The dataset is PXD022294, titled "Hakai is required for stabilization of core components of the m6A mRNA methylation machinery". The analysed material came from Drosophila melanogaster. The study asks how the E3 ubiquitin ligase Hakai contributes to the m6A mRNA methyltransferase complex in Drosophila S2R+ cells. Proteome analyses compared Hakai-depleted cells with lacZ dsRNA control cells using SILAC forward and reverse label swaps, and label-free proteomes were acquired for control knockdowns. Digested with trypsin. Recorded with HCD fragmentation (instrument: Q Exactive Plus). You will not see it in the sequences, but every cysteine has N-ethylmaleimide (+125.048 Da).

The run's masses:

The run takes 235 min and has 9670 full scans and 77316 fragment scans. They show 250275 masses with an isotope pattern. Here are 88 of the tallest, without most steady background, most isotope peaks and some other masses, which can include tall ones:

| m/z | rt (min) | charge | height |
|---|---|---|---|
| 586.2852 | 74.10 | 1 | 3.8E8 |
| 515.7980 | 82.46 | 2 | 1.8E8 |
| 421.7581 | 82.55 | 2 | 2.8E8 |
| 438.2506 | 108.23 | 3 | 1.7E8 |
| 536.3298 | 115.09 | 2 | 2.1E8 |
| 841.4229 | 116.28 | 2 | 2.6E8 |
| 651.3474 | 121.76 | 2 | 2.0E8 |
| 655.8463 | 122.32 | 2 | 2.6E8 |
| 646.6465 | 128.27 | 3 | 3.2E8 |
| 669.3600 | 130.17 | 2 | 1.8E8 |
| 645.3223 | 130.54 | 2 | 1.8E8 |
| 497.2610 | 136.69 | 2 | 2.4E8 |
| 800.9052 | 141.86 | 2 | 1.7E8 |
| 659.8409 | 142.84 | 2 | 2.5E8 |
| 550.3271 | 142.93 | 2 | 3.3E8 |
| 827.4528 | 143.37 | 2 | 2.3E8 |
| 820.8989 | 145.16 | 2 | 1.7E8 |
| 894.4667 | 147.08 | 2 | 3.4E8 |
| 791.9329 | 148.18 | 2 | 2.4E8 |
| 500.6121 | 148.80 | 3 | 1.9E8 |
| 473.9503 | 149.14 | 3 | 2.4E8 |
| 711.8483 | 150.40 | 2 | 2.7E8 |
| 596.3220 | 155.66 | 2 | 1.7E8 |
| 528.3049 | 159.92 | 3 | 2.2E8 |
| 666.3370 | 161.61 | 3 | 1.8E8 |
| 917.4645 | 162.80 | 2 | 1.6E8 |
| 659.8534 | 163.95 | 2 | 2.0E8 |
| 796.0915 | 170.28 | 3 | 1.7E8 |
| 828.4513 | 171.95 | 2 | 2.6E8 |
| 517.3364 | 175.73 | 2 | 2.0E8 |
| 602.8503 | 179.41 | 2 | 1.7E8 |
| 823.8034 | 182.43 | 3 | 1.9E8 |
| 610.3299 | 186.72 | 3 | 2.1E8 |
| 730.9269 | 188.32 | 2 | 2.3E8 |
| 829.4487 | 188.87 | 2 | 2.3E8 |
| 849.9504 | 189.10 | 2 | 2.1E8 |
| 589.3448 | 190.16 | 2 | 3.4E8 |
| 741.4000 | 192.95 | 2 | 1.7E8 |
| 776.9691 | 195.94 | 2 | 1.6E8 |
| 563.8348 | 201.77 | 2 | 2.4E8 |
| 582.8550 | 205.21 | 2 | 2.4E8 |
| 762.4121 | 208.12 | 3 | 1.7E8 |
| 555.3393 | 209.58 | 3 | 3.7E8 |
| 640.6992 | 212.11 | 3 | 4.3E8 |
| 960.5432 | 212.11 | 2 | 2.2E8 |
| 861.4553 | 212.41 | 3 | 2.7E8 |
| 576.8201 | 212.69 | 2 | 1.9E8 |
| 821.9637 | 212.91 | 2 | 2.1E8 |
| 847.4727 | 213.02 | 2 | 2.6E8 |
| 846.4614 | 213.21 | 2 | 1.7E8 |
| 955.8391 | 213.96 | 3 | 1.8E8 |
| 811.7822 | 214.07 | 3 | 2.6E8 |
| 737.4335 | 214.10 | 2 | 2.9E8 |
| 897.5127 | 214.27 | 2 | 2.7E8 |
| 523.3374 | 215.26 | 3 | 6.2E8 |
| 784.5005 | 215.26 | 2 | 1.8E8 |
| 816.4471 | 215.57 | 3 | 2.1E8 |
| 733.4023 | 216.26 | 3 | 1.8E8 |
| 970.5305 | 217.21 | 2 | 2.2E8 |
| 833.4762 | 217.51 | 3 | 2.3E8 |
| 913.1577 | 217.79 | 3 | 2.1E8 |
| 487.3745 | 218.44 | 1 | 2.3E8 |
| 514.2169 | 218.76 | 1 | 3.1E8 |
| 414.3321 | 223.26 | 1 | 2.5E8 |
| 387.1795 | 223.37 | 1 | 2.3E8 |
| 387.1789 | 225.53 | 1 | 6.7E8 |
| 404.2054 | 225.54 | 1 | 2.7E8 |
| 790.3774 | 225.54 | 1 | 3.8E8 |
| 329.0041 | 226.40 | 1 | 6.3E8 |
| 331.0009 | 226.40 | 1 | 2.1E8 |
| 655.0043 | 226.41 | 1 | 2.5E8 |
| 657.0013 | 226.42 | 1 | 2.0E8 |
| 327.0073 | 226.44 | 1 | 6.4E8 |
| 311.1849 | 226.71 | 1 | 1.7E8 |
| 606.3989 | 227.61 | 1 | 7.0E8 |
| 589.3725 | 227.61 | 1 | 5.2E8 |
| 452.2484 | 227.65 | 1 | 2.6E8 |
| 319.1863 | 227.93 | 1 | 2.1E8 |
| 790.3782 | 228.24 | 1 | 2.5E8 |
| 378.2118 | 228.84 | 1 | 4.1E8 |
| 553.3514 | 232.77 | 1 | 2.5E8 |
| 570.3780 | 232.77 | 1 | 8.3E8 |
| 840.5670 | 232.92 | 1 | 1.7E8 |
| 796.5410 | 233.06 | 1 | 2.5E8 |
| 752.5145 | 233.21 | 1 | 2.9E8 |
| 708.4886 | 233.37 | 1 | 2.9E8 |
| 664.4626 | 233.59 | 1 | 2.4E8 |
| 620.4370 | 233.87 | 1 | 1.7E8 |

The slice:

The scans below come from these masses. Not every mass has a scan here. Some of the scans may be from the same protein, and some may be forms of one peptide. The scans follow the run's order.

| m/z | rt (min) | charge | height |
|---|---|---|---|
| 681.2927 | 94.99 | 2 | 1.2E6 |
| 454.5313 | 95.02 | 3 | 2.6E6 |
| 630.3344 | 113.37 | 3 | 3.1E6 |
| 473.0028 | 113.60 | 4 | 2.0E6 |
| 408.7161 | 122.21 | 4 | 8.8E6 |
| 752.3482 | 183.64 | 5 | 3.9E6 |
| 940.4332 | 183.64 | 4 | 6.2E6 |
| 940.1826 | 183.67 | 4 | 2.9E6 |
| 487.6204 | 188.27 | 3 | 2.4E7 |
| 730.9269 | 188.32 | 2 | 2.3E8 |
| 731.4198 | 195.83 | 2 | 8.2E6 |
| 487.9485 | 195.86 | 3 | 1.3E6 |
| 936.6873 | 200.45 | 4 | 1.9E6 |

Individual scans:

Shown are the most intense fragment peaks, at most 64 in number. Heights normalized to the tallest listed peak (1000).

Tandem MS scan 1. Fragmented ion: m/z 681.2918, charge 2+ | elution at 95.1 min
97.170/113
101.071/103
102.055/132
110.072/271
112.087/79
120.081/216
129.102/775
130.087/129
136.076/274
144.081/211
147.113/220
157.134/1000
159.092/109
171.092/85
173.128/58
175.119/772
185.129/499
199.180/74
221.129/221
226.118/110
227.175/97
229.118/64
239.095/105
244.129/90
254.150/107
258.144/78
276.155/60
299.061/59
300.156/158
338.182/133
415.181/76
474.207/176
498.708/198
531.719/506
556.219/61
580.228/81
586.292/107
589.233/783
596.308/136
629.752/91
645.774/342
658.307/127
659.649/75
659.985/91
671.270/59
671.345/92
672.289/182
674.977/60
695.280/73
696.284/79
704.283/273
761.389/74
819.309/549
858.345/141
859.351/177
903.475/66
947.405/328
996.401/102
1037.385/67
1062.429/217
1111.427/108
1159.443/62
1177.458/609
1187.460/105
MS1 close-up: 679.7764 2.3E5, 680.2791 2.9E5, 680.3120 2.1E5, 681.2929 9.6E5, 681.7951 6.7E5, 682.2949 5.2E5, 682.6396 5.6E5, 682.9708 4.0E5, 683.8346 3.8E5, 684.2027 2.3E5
Fragment annotation:
* 175.119 = y(1)
* 704.283 = y(4)
* 819.309 = y(5)
* 947.405 = y(6)
* 474.207 = y(6)^2+
* 1062.429 = y(7)
* 531.719 = y(7)^2+
* 1177.458 = y(8)
* 589.233 = y(8)^2+
* 645.774 = y(9)^2+
* 185.129 = b(2)
* 300.156 = b(3)
* 415.181 = b(4)
* 658.307 = b(6)
* 1187.460 = b(9)
* 1159.443 = y(8)-H2O
* 580.228 = y(8)-H2O^2+
* 157.134 = a(2)
* 672.289 = precursor-H2O^2+
* 229.118 = internal LD
* 244.129 = internal DK
* 112.087 = Imm-R-NH3
* 159.092 = Imm-W
Possible peptides:
1. ALDDKDCWDR - 0.99

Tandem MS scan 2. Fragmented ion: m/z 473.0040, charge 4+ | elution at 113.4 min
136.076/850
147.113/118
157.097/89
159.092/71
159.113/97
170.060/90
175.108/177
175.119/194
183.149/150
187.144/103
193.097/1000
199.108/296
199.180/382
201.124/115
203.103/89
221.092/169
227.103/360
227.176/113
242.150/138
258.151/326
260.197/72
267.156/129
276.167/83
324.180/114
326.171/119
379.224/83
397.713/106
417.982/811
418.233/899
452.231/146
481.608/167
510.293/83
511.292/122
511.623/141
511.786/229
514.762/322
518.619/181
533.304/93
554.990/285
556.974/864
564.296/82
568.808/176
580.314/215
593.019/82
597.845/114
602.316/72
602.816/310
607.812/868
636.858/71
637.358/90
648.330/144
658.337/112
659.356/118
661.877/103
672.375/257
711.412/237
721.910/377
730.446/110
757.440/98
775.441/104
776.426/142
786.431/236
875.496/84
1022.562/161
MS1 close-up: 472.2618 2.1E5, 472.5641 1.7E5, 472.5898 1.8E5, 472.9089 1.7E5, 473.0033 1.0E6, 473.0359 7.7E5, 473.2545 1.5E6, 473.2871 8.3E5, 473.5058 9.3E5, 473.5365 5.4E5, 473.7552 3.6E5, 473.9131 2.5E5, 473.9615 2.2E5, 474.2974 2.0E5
Fragment annotation:
* 175.119 = y(1)
* 276.167 = y(2)
* 533.304 = y(4)
* 267.156 = y(4)^2+
* 648.330 = y(5)
* 776.426 = y(6)
* 875.496 = y(7)
* 1022.562 = y(8)
* 511.786 = y(8)^2+
* 580.314 = y(9)^2+
* 636.858 = y(10)^2+
* 672.375 = y(11)^2+
* 721.910 = y(12)^2+
* 481.608 = y(12)^3+
* 786.431 = y(13)^2+
* 556.974 = y(14)^3+
* 417.982 = y(14)^4+
* 221.092 = b(2)
* 258.151 = y(4)-H2O^2+
* 193.097 = a(2)
* 199.108 = internal PE-CO
* 227.103 = internal PE
* 326.171 = internal PEV
* 510.293 = internal PEVAL
* 136.076 = Imm-Y
* 418.233 = y(14)^4+ isotope
* 637.358 = y(10)^2+ isotope
Possible peptides:
1. GYPEVALHFVKDEKTR - 0.99

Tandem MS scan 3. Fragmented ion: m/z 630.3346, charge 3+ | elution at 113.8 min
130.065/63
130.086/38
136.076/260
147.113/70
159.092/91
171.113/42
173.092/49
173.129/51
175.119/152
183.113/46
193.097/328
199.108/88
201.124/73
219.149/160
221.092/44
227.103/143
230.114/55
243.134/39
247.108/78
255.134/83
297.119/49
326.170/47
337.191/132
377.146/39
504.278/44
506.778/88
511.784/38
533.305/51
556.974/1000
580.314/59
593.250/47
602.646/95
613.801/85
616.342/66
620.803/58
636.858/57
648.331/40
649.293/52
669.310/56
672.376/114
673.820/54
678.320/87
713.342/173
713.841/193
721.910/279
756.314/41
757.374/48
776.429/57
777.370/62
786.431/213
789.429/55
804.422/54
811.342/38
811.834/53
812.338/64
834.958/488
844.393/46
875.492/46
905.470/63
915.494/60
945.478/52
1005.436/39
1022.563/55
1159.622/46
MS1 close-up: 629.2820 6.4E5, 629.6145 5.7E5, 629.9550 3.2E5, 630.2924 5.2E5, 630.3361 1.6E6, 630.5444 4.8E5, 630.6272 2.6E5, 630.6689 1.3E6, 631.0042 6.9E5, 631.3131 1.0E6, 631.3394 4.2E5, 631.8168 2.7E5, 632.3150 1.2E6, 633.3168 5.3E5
Same neutral mass as scan 2, at another charge and at about the same time. Shared peaks include that scan's y(8), y(8)^2+, y(9)^2+, y(10)^2+, y(11)^2+, y(12)^2+, y(13)^2+ and y(14)^3+.
Fragment annotation:
* 175.119 = y(1)
* 533.305 = y(4)
* 648.331 = y(5)
* 776.429 = y(6)
* 875.492 = y(7)
* 1022.563 = y(8)
* 511.784 = y(8)^2+
* 1159.622 = y(9)
* 580.314 = y(9)^2+
* 636.858 = y(10)^2+
* 672.376 = y(11)^2+
* 721.910 = y(12)^2+
* 786.431 = y(13)^2+
* 834.958 = y(14)^2+
* 556.974 = y(14)^3+
* 221.092 = b(2)
* 193.097 = a(2)
* 326.170 = internal PEV
* 136.076 = Imm-Y
Possible peptides:
1. GYPEVALHFVKDEKTR - 0.99

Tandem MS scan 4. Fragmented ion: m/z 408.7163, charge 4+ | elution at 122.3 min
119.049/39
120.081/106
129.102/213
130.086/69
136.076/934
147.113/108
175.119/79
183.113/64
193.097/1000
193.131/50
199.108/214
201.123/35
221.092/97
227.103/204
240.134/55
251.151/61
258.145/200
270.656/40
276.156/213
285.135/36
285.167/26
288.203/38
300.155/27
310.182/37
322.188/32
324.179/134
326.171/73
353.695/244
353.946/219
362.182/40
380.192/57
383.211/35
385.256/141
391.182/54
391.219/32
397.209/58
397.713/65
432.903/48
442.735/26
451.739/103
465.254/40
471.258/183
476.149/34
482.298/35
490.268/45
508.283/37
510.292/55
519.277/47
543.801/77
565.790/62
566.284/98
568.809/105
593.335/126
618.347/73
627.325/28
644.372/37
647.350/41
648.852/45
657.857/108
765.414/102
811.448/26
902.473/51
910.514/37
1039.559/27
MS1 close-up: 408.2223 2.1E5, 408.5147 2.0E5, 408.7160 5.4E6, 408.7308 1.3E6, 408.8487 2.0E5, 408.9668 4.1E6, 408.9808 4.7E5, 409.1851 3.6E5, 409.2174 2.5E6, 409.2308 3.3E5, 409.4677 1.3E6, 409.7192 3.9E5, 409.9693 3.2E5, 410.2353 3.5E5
Compared with scan 3, the neutral mass is about 257.15 Da lighter. The peaks in common include scan 3's b(2). Shifted by that mass: that scan's y(4) to 276.156 (y(2) here), y(5) to 391.182 (y(3) here), y(6) to 519.277 (y(4) here), y(7) to 618.347 (y(5) here), y(8) to 765.414 (y(6) here).
Fragment annotation:
* 147.113 = y(1)
* 276.156 = y(2)
* 391.182 = y(3)
* 519.277 = y(4)
* 618.347 = y(5)
* 765.414 = y(6)
* 383.211 = y(6)^2+
* 902.473 = y(7)
* 451.739 = y(7)^2+
* 508.283 = y(8)^2+
* 543.801 = y(9)^2+
* 593.335 = y(10)^2+
* 657.857 = y(11)^2+
* 471.258 = y(12)^3+
* 353.695 = y(12)^4+
* 221.092 = b(2)
* 129.102 = y(1)-H2O
* 130.086 = y(1)-NH3
* 258.145 = y(2)-H2O
* 442.735 = y(7)-H2O^2+
* 648.852 = y(11)-H2O^2+
* 193.097 = a(2)
* 199.108 = internal PE-CO
* 227.103 = internal PE
* 251.151 = internal LH
* 285.135 = internal HF
* 300.155 = internal EVA
* 322.188 = internal ALH
* 326.171 = internal PEV
* 397.209 = internal PEVA
* 490.268 = internal FVKD
* 510.292 = internal PEVAL
* 647.350 = internal PEVALH
* 120.081 = Imm-F
* 136.076 = Imm-Y
* 353.946 = y(12)^4+ isotope
Possible peptides:
1. GYPEVALHFVKDEK - 0.99

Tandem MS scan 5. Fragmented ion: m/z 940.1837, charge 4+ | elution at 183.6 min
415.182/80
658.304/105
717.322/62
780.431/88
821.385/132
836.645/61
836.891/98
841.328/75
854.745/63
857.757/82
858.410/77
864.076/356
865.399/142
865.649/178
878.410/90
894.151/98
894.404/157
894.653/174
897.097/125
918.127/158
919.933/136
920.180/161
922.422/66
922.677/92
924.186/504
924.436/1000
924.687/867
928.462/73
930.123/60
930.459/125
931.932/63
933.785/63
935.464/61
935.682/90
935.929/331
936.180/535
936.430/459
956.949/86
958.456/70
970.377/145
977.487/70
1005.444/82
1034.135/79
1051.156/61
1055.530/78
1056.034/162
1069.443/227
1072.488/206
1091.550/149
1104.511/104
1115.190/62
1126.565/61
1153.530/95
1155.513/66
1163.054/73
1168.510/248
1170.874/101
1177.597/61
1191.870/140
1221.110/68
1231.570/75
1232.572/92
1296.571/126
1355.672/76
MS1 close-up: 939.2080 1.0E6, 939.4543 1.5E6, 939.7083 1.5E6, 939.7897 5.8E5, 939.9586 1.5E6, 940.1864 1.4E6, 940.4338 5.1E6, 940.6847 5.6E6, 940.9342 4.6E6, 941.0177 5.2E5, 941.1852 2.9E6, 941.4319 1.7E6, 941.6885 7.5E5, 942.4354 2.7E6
Fragment annotation:
* 841.328 = y(5)
* 970.377 = y(6)
* 1069.443 = y(7)
* 1168.510 = y(8)
* 1296.571 = y(9)
* 717.322 = y(10)^2+
* 857.757 = y(21)^3+
* 1034.135 = y(24)^3+
* 1072.488 = y(25)^3+
* 1115.190 = y(26)^3+
* 1153.530 = y(27)^3+
* 865.399 = y(27)^4+
* 1191.870 = y(28)^3+
* 894.151 = y(28)^4+
* 922.422 = y(29)^4+
* 415.182 = b(4)
* 658.304 = b(6)
* 956.949 = b(16)^2+
* 1163.054 = b(20)^2+
* 1231.570 = b(21)^2+
* 864.076 = b(22)^3+
* 897.097 = b(23)^3+
* 930.123 = b(24)^3+
* 1005.444 = y(7)-CH4SO
* 1104.511 = y(8)-CH4SO
* 1232.572 = y(9)-CH4SO
* 924.186 = precursor-CH4SO^4+
* 935.682 = precursor-H2O^4+
* 935.929 = precursor-NH3^4+
* 865.649 = y(27)^4+ isotope
* 894.404 = y(28)^4+ isotope
* 894.653 = y(28)^4+ 2nd isotope
* 922.677 = y(29)^4+ isotope
* 924.436 = precursor-CH4SO^4+ isotope
* 924.687 = precursor-CH4SO^4+ 2nd isotope
* 930.459 = b(24)^3+ isotope
* 936.180 = precursor-NH3^4+ isotope
* 936.430 = precursor-NH3^4+ 2nd isotope
Possible peptides:
1. ALDDKDCWDRLGQSALLQGNHQVVEM[Oxidation]CYQR - 0.90

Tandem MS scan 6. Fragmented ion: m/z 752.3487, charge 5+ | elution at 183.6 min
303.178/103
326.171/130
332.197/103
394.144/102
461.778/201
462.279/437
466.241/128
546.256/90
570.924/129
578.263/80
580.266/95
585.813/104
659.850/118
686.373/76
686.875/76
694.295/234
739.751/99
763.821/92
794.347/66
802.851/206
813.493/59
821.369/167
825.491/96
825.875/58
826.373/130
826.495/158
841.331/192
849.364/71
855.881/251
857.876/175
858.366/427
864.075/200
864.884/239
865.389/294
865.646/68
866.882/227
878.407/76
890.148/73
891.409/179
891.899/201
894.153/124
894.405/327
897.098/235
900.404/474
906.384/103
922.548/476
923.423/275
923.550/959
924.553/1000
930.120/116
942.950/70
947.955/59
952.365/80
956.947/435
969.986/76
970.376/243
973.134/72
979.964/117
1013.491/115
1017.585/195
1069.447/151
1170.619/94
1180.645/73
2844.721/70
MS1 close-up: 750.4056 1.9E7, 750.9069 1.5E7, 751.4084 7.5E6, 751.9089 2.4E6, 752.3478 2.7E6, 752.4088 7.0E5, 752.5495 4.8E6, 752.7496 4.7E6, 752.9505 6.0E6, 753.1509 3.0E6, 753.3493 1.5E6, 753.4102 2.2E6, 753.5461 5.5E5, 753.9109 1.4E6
Same neutral mass as scan 5, at another charge and at about the same time. The peaks in common include that scan's b(16)^2+, b(22)^3+, b(23)^3+, b(24)^3+, y(5), y(6) and y(7).
Fragment annotation:
* 303.178 = y(2)
* 466.241 = y(3)
* 694.295 = y(4)
* 841.331 = y(5)
* 970.376 = y(6)
* 1069.447 = y(7)
* 802.851 = y(12)^2+
* 866.882 = y(13)^2+
* 923.423 = y(14)^2+
* 979.964 = y(15)^2+
* 821.369 = b(13)^2+
* 864.884 = b(14)^2+
* 900.404 = b(15)^2+
* 956.947 = b(16)^2+
* 1013.491 = b(17)^2+
* 864.075 = b(22)^3+
* 897.098 = b(23)^3+
* 930.120 = b(24)^3+
* 973.134 = b(25)^3+
* 952.365 = y(6)-H2O
* 857.876 = y(13)-H2O^2+
* 858.366 = y(13)-NH3^2+
* 855.881 = b(14)-H2O^2+
* 891.899 = b(15)-NH3^2+
* 865.389 = b(14)^2+ isotope
Possible peptides:
1. ALDDKDCWDRLGQSALLQGNHQVVEM[Oxidation]CYQR - 0.90

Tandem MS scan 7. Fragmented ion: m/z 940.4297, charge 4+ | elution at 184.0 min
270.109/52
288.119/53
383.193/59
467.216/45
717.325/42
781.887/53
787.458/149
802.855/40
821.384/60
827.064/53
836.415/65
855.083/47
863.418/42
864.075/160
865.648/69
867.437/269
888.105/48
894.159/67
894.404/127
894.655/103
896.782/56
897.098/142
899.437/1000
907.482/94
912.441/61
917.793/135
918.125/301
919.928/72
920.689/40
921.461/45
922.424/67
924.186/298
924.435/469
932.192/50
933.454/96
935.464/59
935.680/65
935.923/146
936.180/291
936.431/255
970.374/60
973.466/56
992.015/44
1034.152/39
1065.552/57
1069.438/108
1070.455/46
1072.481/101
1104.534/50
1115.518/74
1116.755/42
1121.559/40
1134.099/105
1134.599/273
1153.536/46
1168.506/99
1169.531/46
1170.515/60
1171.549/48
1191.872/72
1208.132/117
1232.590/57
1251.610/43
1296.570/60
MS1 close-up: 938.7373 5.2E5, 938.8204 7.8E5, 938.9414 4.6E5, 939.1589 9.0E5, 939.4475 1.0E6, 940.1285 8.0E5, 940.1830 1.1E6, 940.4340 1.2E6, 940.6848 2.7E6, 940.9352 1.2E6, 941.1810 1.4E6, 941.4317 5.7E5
Fragment annotation:
* 970.374 = y(6)
* 1069.438 = y(7)
* 1168.506 = y(8)
* 1296.570 = y(9)
* 717.325 = y(10)^2+
* 802.855 = y(12)^2+
* 1115.518 = y(26)^3+
* 865.648 = y(27)^4+
* 894.404 = y(28)^4+
* 821.384 = b(13)^2+
* 973.466 = b(25)^3+
* 924.435 = precursor-CH4SO^4+
* 935.923 = precursor-H2O^4+
* 936.180 = precursor-NH3^4+
* 894.655 = y(28)^4+ isotope
* 936.431 = precursor-NH3^4+ isotope
Possible peptides:
1. ALDDKDCWDRLGQSALLQ[Deamidated]GNHQVVEM[Oxidation]CYQR - 0.35
2. ALDDKDCWDRLGQSALLQGN[Deamidated]HQVVEM[Oxidation]CYQR - 0.15
3. ALDDKDCWDRLGQ[Deamidated]SALLQGNHQVVEM[Oxidation]CYQR - 0.15
4. ALDDKDCWDRLGQSALLQGNHQVVEM[Oxidation]CYQR isolated at M+1 - 0.15

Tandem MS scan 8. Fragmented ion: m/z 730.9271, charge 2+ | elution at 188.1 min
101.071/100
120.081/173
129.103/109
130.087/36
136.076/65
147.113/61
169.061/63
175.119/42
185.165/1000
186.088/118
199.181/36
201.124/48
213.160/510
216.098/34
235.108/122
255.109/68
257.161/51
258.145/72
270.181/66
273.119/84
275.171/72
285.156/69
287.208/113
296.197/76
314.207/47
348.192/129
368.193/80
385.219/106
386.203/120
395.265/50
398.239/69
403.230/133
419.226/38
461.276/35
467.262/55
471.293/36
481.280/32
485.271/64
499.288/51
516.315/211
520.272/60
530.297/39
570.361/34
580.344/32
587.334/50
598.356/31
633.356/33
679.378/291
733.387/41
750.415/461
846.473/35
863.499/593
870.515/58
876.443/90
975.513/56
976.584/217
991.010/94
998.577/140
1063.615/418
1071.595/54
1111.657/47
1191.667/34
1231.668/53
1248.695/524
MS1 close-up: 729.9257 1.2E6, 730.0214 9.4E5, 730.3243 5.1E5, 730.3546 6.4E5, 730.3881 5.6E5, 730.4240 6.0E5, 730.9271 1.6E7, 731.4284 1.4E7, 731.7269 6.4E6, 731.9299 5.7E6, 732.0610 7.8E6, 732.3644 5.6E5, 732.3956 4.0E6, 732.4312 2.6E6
Fragment annotation:
* 147.113 = y(1)
* 275.171 = y(2)
* 403.230 = y(3)
* 516.315 = y(4)
* 679.378 = y(5)
* 750.415 = y(6)
* 863.499 = y(7)
* 976.584 = y(8)
* 1063.615 = y(9)
* 1191.667 = y(10)
* 1248.695 = y(11)
* 213.160 = b(2)
* 270.181 = b(3)
* 398.239 = b(4)
* 485.271 = b(5)
* 598.356 = b(6)
* 129.103 = y(1)-H2O
* 130.087 = y(1)-NH3
* 257.161 = y(2)-H2O
* 258.145 = y(2)-NH3
* 385.219 = y(3)-H2O
* 386.203 = y(3)-NH3
* 499.288 = y(4)-NH3
* 733.387 = y(6)-NH3
* 846.473 = y(7)-NH3
* 587.334 = y(10)-H2O^2+
* 1231.668 = y(11)-NH3
* 467.262 = b(5)-H2O
* 580.344 = b(6)-H2O
* 185.165 = a(2)
* 570.361 = a(6)
* 186.088 = internal GQ
* 201.124 = internal SI
* 216.098 = internal QS
* 235.108 = internal AY
* 255.109 = internal GQS-H2O
* 273.119 = internal GQS
* 285.156 = internal VGQ
* 296.197 = internal SII-H2O
* 314.207 = internal SII
* 348.192 = internal IAY
* 461.276 = internal IIAY
* 101.071 = Imm-Q
* 136.076 = Imm-Y
Possible peptides:
1. LVGQSIIAYLQQK - 0.99
Probable second peptide in the scan: IVALRFENQFVNEITSGQK (3+, m/z 731.73): y(4) 419.226, y(5) 520.272, y(6) 633.356, y(8) 876.443, y(9) 975.513, b(9) 1071.595

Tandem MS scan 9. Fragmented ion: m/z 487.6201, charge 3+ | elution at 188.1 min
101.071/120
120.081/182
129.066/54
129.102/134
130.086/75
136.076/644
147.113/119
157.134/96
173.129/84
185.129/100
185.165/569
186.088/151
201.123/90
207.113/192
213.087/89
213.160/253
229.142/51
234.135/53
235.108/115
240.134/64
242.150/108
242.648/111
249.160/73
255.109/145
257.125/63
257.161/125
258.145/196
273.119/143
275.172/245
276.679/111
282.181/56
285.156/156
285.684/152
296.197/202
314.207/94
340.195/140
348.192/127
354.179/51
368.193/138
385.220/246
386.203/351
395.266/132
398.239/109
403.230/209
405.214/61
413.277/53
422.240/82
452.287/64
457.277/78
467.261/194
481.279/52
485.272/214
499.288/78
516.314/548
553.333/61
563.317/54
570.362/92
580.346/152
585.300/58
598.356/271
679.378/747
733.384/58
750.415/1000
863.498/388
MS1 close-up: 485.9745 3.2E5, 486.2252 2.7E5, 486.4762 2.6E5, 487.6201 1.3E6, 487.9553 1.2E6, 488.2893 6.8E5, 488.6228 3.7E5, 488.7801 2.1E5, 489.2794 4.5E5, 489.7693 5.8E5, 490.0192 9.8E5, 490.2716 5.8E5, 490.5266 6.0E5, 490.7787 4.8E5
Same neutral mass as scan 8, in a different charge state and at about the same time. Recurring here: that scan's b(6), y(1), y(2), y(3), y(4), y(5), y(6) and y(7).
Fragment annotation:
* 147.113 = y(1)
* 275.172 = y(2)
* 403.230 = y(3)
* 516.314 = y(4)
* 679.378 = y(5)
* 340.195 = y(5)^2+
* 750.415 = y(6)
* 863.498 = y(7)
* 213.160 = b(2)
* 398.239 = b(4)
* 485.272 = b(5)
* 598.356 = b(6)
* 129.102 = y(1)-H2O
* 130.086 = y(1)-NH3
* 257.161 = y(2)-H2O
* 258.145 = y(2)-NH3
* 385.220 = y(3)-H2O
* 386.203 = y(3)-NH3
* 499.288 = y(4)-NH3
* 733.384 = y(6)-NH3
* 467.261 = b(5)-H2O
* 580.346 = b(6)-H2O
* 185.165 = a(2)
* 457.277 = a(5)
* 570.362 = a(6)
* 157.134 = internal IA-CO
* 173.129 = internal SI-CO
* 185.129 = internal IA
* 186.088 = internal GQ
* 201.123 = internal SI
* 207.113 = internal AY-CO
* 235.108 = internal AY
* 242.150 = internal LQ
* 255.109 = internal GQS-H2O
* 257.125 = internal QQ
* 273.119 = internal GQS
* 285.156 = internal VGQ
* 296.197 = internal SII-H2O
* 314.207 = internal SII
* 348.192 = internal IAY
* 405.214 = internal YLQ
* 101.071 = Imm-Q
* 136.076 = Imm-Y
Possible peptides:
1. LVGQSIIAYLQQK - 0.99

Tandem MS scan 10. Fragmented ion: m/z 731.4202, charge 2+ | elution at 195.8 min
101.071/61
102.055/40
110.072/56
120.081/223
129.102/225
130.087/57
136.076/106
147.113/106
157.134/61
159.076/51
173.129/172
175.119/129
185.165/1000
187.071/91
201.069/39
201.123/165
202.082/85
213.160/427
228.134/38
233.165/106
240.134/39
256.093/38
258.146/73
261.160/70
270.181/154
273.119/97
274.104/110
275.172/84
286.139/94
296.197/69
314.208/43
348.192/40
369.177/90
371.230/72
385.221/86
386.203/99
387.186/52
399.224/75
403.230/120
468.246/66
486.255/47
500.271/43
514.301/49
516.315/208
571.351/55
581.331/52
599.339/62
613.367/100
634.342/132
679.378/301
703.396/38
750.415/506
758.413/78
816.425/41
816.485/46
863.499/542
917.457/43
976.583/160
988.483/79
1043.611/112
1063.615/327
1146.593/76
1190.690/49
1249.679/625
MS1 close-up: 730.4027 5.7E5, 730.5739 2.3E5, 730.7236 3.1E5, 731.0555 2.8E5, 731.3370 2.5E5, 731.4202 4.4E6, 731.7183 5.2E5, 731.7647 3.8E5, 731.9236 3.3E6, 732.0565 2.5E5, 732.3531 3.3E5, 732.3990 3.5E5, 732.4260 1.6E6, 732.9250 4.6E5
Against scan 8, the neutral mass is about 0.99 Da heavier. Shared peaks include scan 8's y(2), y(3), y(4), y(5), y(6), y(7), y(8) and y(9). Moved by the same mass: scan 8's b(4) to 399.224, b(5) to 486.255, b(6) to 599.339, y(11) to 1249.679.
Fragment annotation:
* 147.113 = y(1)
* 275.172 = y(2)
* 403.230 = y(3)
* 516.315 = y(4)
* 679.378 = y(5)
* 750.415 = y(6)
* 863.499 = y(7)
* 976.583 = y(8)
* 1063.615 = y(9)
* 1249.679 = y(11)
* 213.160 = b(2)
* 270.181 = b(3)
* 399.224 = b(4)
* 486.255 = b(5)
* 599.339 = b(6)
* 129.102 = y(1)-H2O
* 130.087 = y(1)-NH3
* 258.146 = y(2)-NH3
* 385.221 = y(3)-H2O
* 386.203 = y(3)-NH3
* 468.246 = b(5)-H2O
* 581.331 = b(6)-H2O
* 185.165 = a(2)
* 371.230 = a(4)
* 159.076 = internal GQ[Deamidated]-CO
* 173.129 = internal SI-CO
* 187.071 = internal GQ[Deamidated]
* 201.123 = internal SI
* 256.093 = internal GQ[Deamidated]S-H2O
* 274.104 = internal GQ[Deamidated]S
* 286.139 = internal VGQ[Deamidated]
* 296.197 = internal SII-H2O
* 314.208 = internal SII
* 348.192 = internal IAY
* 387.186 = internal GQ[Deamidated]SI
* 101.071 = Imm-Q
* 136.076 = Imm-Y
Possible peptides:
1. LVGQ[Deamidated]SIIAYLQQK - 0.99

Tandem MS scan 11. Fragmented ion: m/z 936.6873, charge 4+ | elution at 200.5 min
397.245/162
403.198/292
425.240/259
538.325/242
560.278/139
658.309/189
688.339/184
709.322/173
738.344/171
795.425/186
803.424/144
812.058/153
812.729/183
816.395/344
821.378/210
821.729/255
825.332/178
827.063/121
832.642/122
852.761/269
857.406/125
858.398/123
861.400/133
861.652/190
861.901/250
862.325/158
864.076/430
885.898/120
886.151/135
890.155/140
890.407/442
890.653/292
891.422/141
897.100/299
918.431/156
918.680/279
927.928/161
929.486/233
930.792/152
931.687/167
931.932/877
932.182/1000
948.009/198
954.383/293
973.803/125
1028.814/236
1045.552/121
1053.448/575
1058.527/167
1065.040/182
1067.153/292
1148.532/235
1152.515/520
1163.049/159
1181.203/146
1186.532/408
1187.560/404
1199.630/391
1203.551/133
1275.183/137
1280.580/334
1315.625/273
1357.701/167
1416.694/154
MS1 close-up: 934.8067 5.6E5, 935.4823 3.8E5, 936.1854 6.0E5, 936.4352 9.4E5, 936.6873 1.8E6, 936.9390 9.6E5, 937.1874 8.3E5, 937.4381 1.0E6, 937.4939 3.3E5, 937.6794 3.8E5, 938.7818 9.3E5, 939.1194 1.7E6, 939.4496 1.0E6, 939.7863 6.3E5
Fragment annotation:
* 825.332 = y(5)
* 954.383 = y(6)
* 1053.448 = y(7)
* 1152.515 = y(8)
* 1280.580 = y(9)
* 709.322 = y(10)^2+
* 1028.814 = y(24)^3+
* 1067.153 = y(25)^3+
* 861.400 = y(27)^4+
* 1186.532 = y(28)^3+
* 890.155 = y(28)^4+
* 918.431 = y(29)^4+
* 658.309 = b(6)
* 821.378 = b(13)^2+
* 1163.049 = b(20)^2+
* 864.076 = b(22)^3+
* 897.100 = b(23)^3+
* 931.687 = precursor-H2O^4+
* 931.932 = precursor-NH3^4+
* 861.652 = y(27)^4+ isotope
* 861.901 = y(27)^4+ 2nd isotope
* 890.407 = y(28)^4+ isotope
* 890.653 = y(28)^4+ 2nd isotope
* 918.680 = y(29)^4+ isotope
* 932.182 = precursor-NH3^4+ isotope
Possible peptides:
1. ALDDKDCWDRLGQSALLQGNHQVVEMCYQR isolated at M+2 - 0.90

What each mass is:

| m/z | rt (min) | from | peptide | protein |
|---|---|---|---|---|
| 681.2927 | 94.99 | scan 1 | ALDDKDCWDR | alphaCOP |
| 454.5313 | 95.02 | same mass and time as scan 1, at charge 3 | ALDDKDCWDR | alphaCOP |
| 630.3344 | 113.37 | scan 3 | GYPEVALHFVKDEKTR | alphaCOP |
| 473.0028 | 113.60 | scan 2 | GYPEVALHFVKDEKTR | alphaCOP |
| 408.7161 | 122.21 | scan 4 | GYPEVALHFVKDEK | alphaCOP |
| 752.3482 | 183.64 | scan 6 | ALDDKDCWDRLGQSALLQGNHQVVEM[Oxidation]CYQR | alphaCOP |
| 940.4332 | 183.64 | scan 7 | ALDDKDCWDRLGQSALLQ[Deamidated]GNHQVVEM[Oxidation]CYQR (only a guess) | alphaCOP, if the peptide is right |
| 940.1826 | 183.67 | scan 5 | ALDDKDCWDRLGQSALLQGNHQVVEM[Oxidation]CYQR | alphaCOP |
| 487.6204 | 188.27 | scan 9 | LVGQSIIAYLQQK | alphaCOP |
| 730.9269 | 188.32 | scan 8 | LVGQSIIAYLQQK | alphaCOP |
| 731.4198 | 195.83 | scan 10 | LVGQ[Deamidated]SIIAYLQQK | alphaCOP |
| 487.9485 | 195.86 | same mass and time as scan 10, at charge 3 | LVGQ[Deamidated]SIIAYLQQK | alphaCOP |
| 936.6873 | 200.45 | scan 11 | ALDDKDCWDRLGQSALLQGNHQVVEMCYQR isolated at M+2 | alphaCOP |

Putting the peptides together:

- Scans 1, 2, 3, 4, 5, 6, 8, 9, 10 and 11: 5 peptides of Coatomer subunit alpha (alphaCOP, Q9W0B8). These scans cover residues 619-647 and 666-695 of its 1234 residues. Scan 7 may belong here too.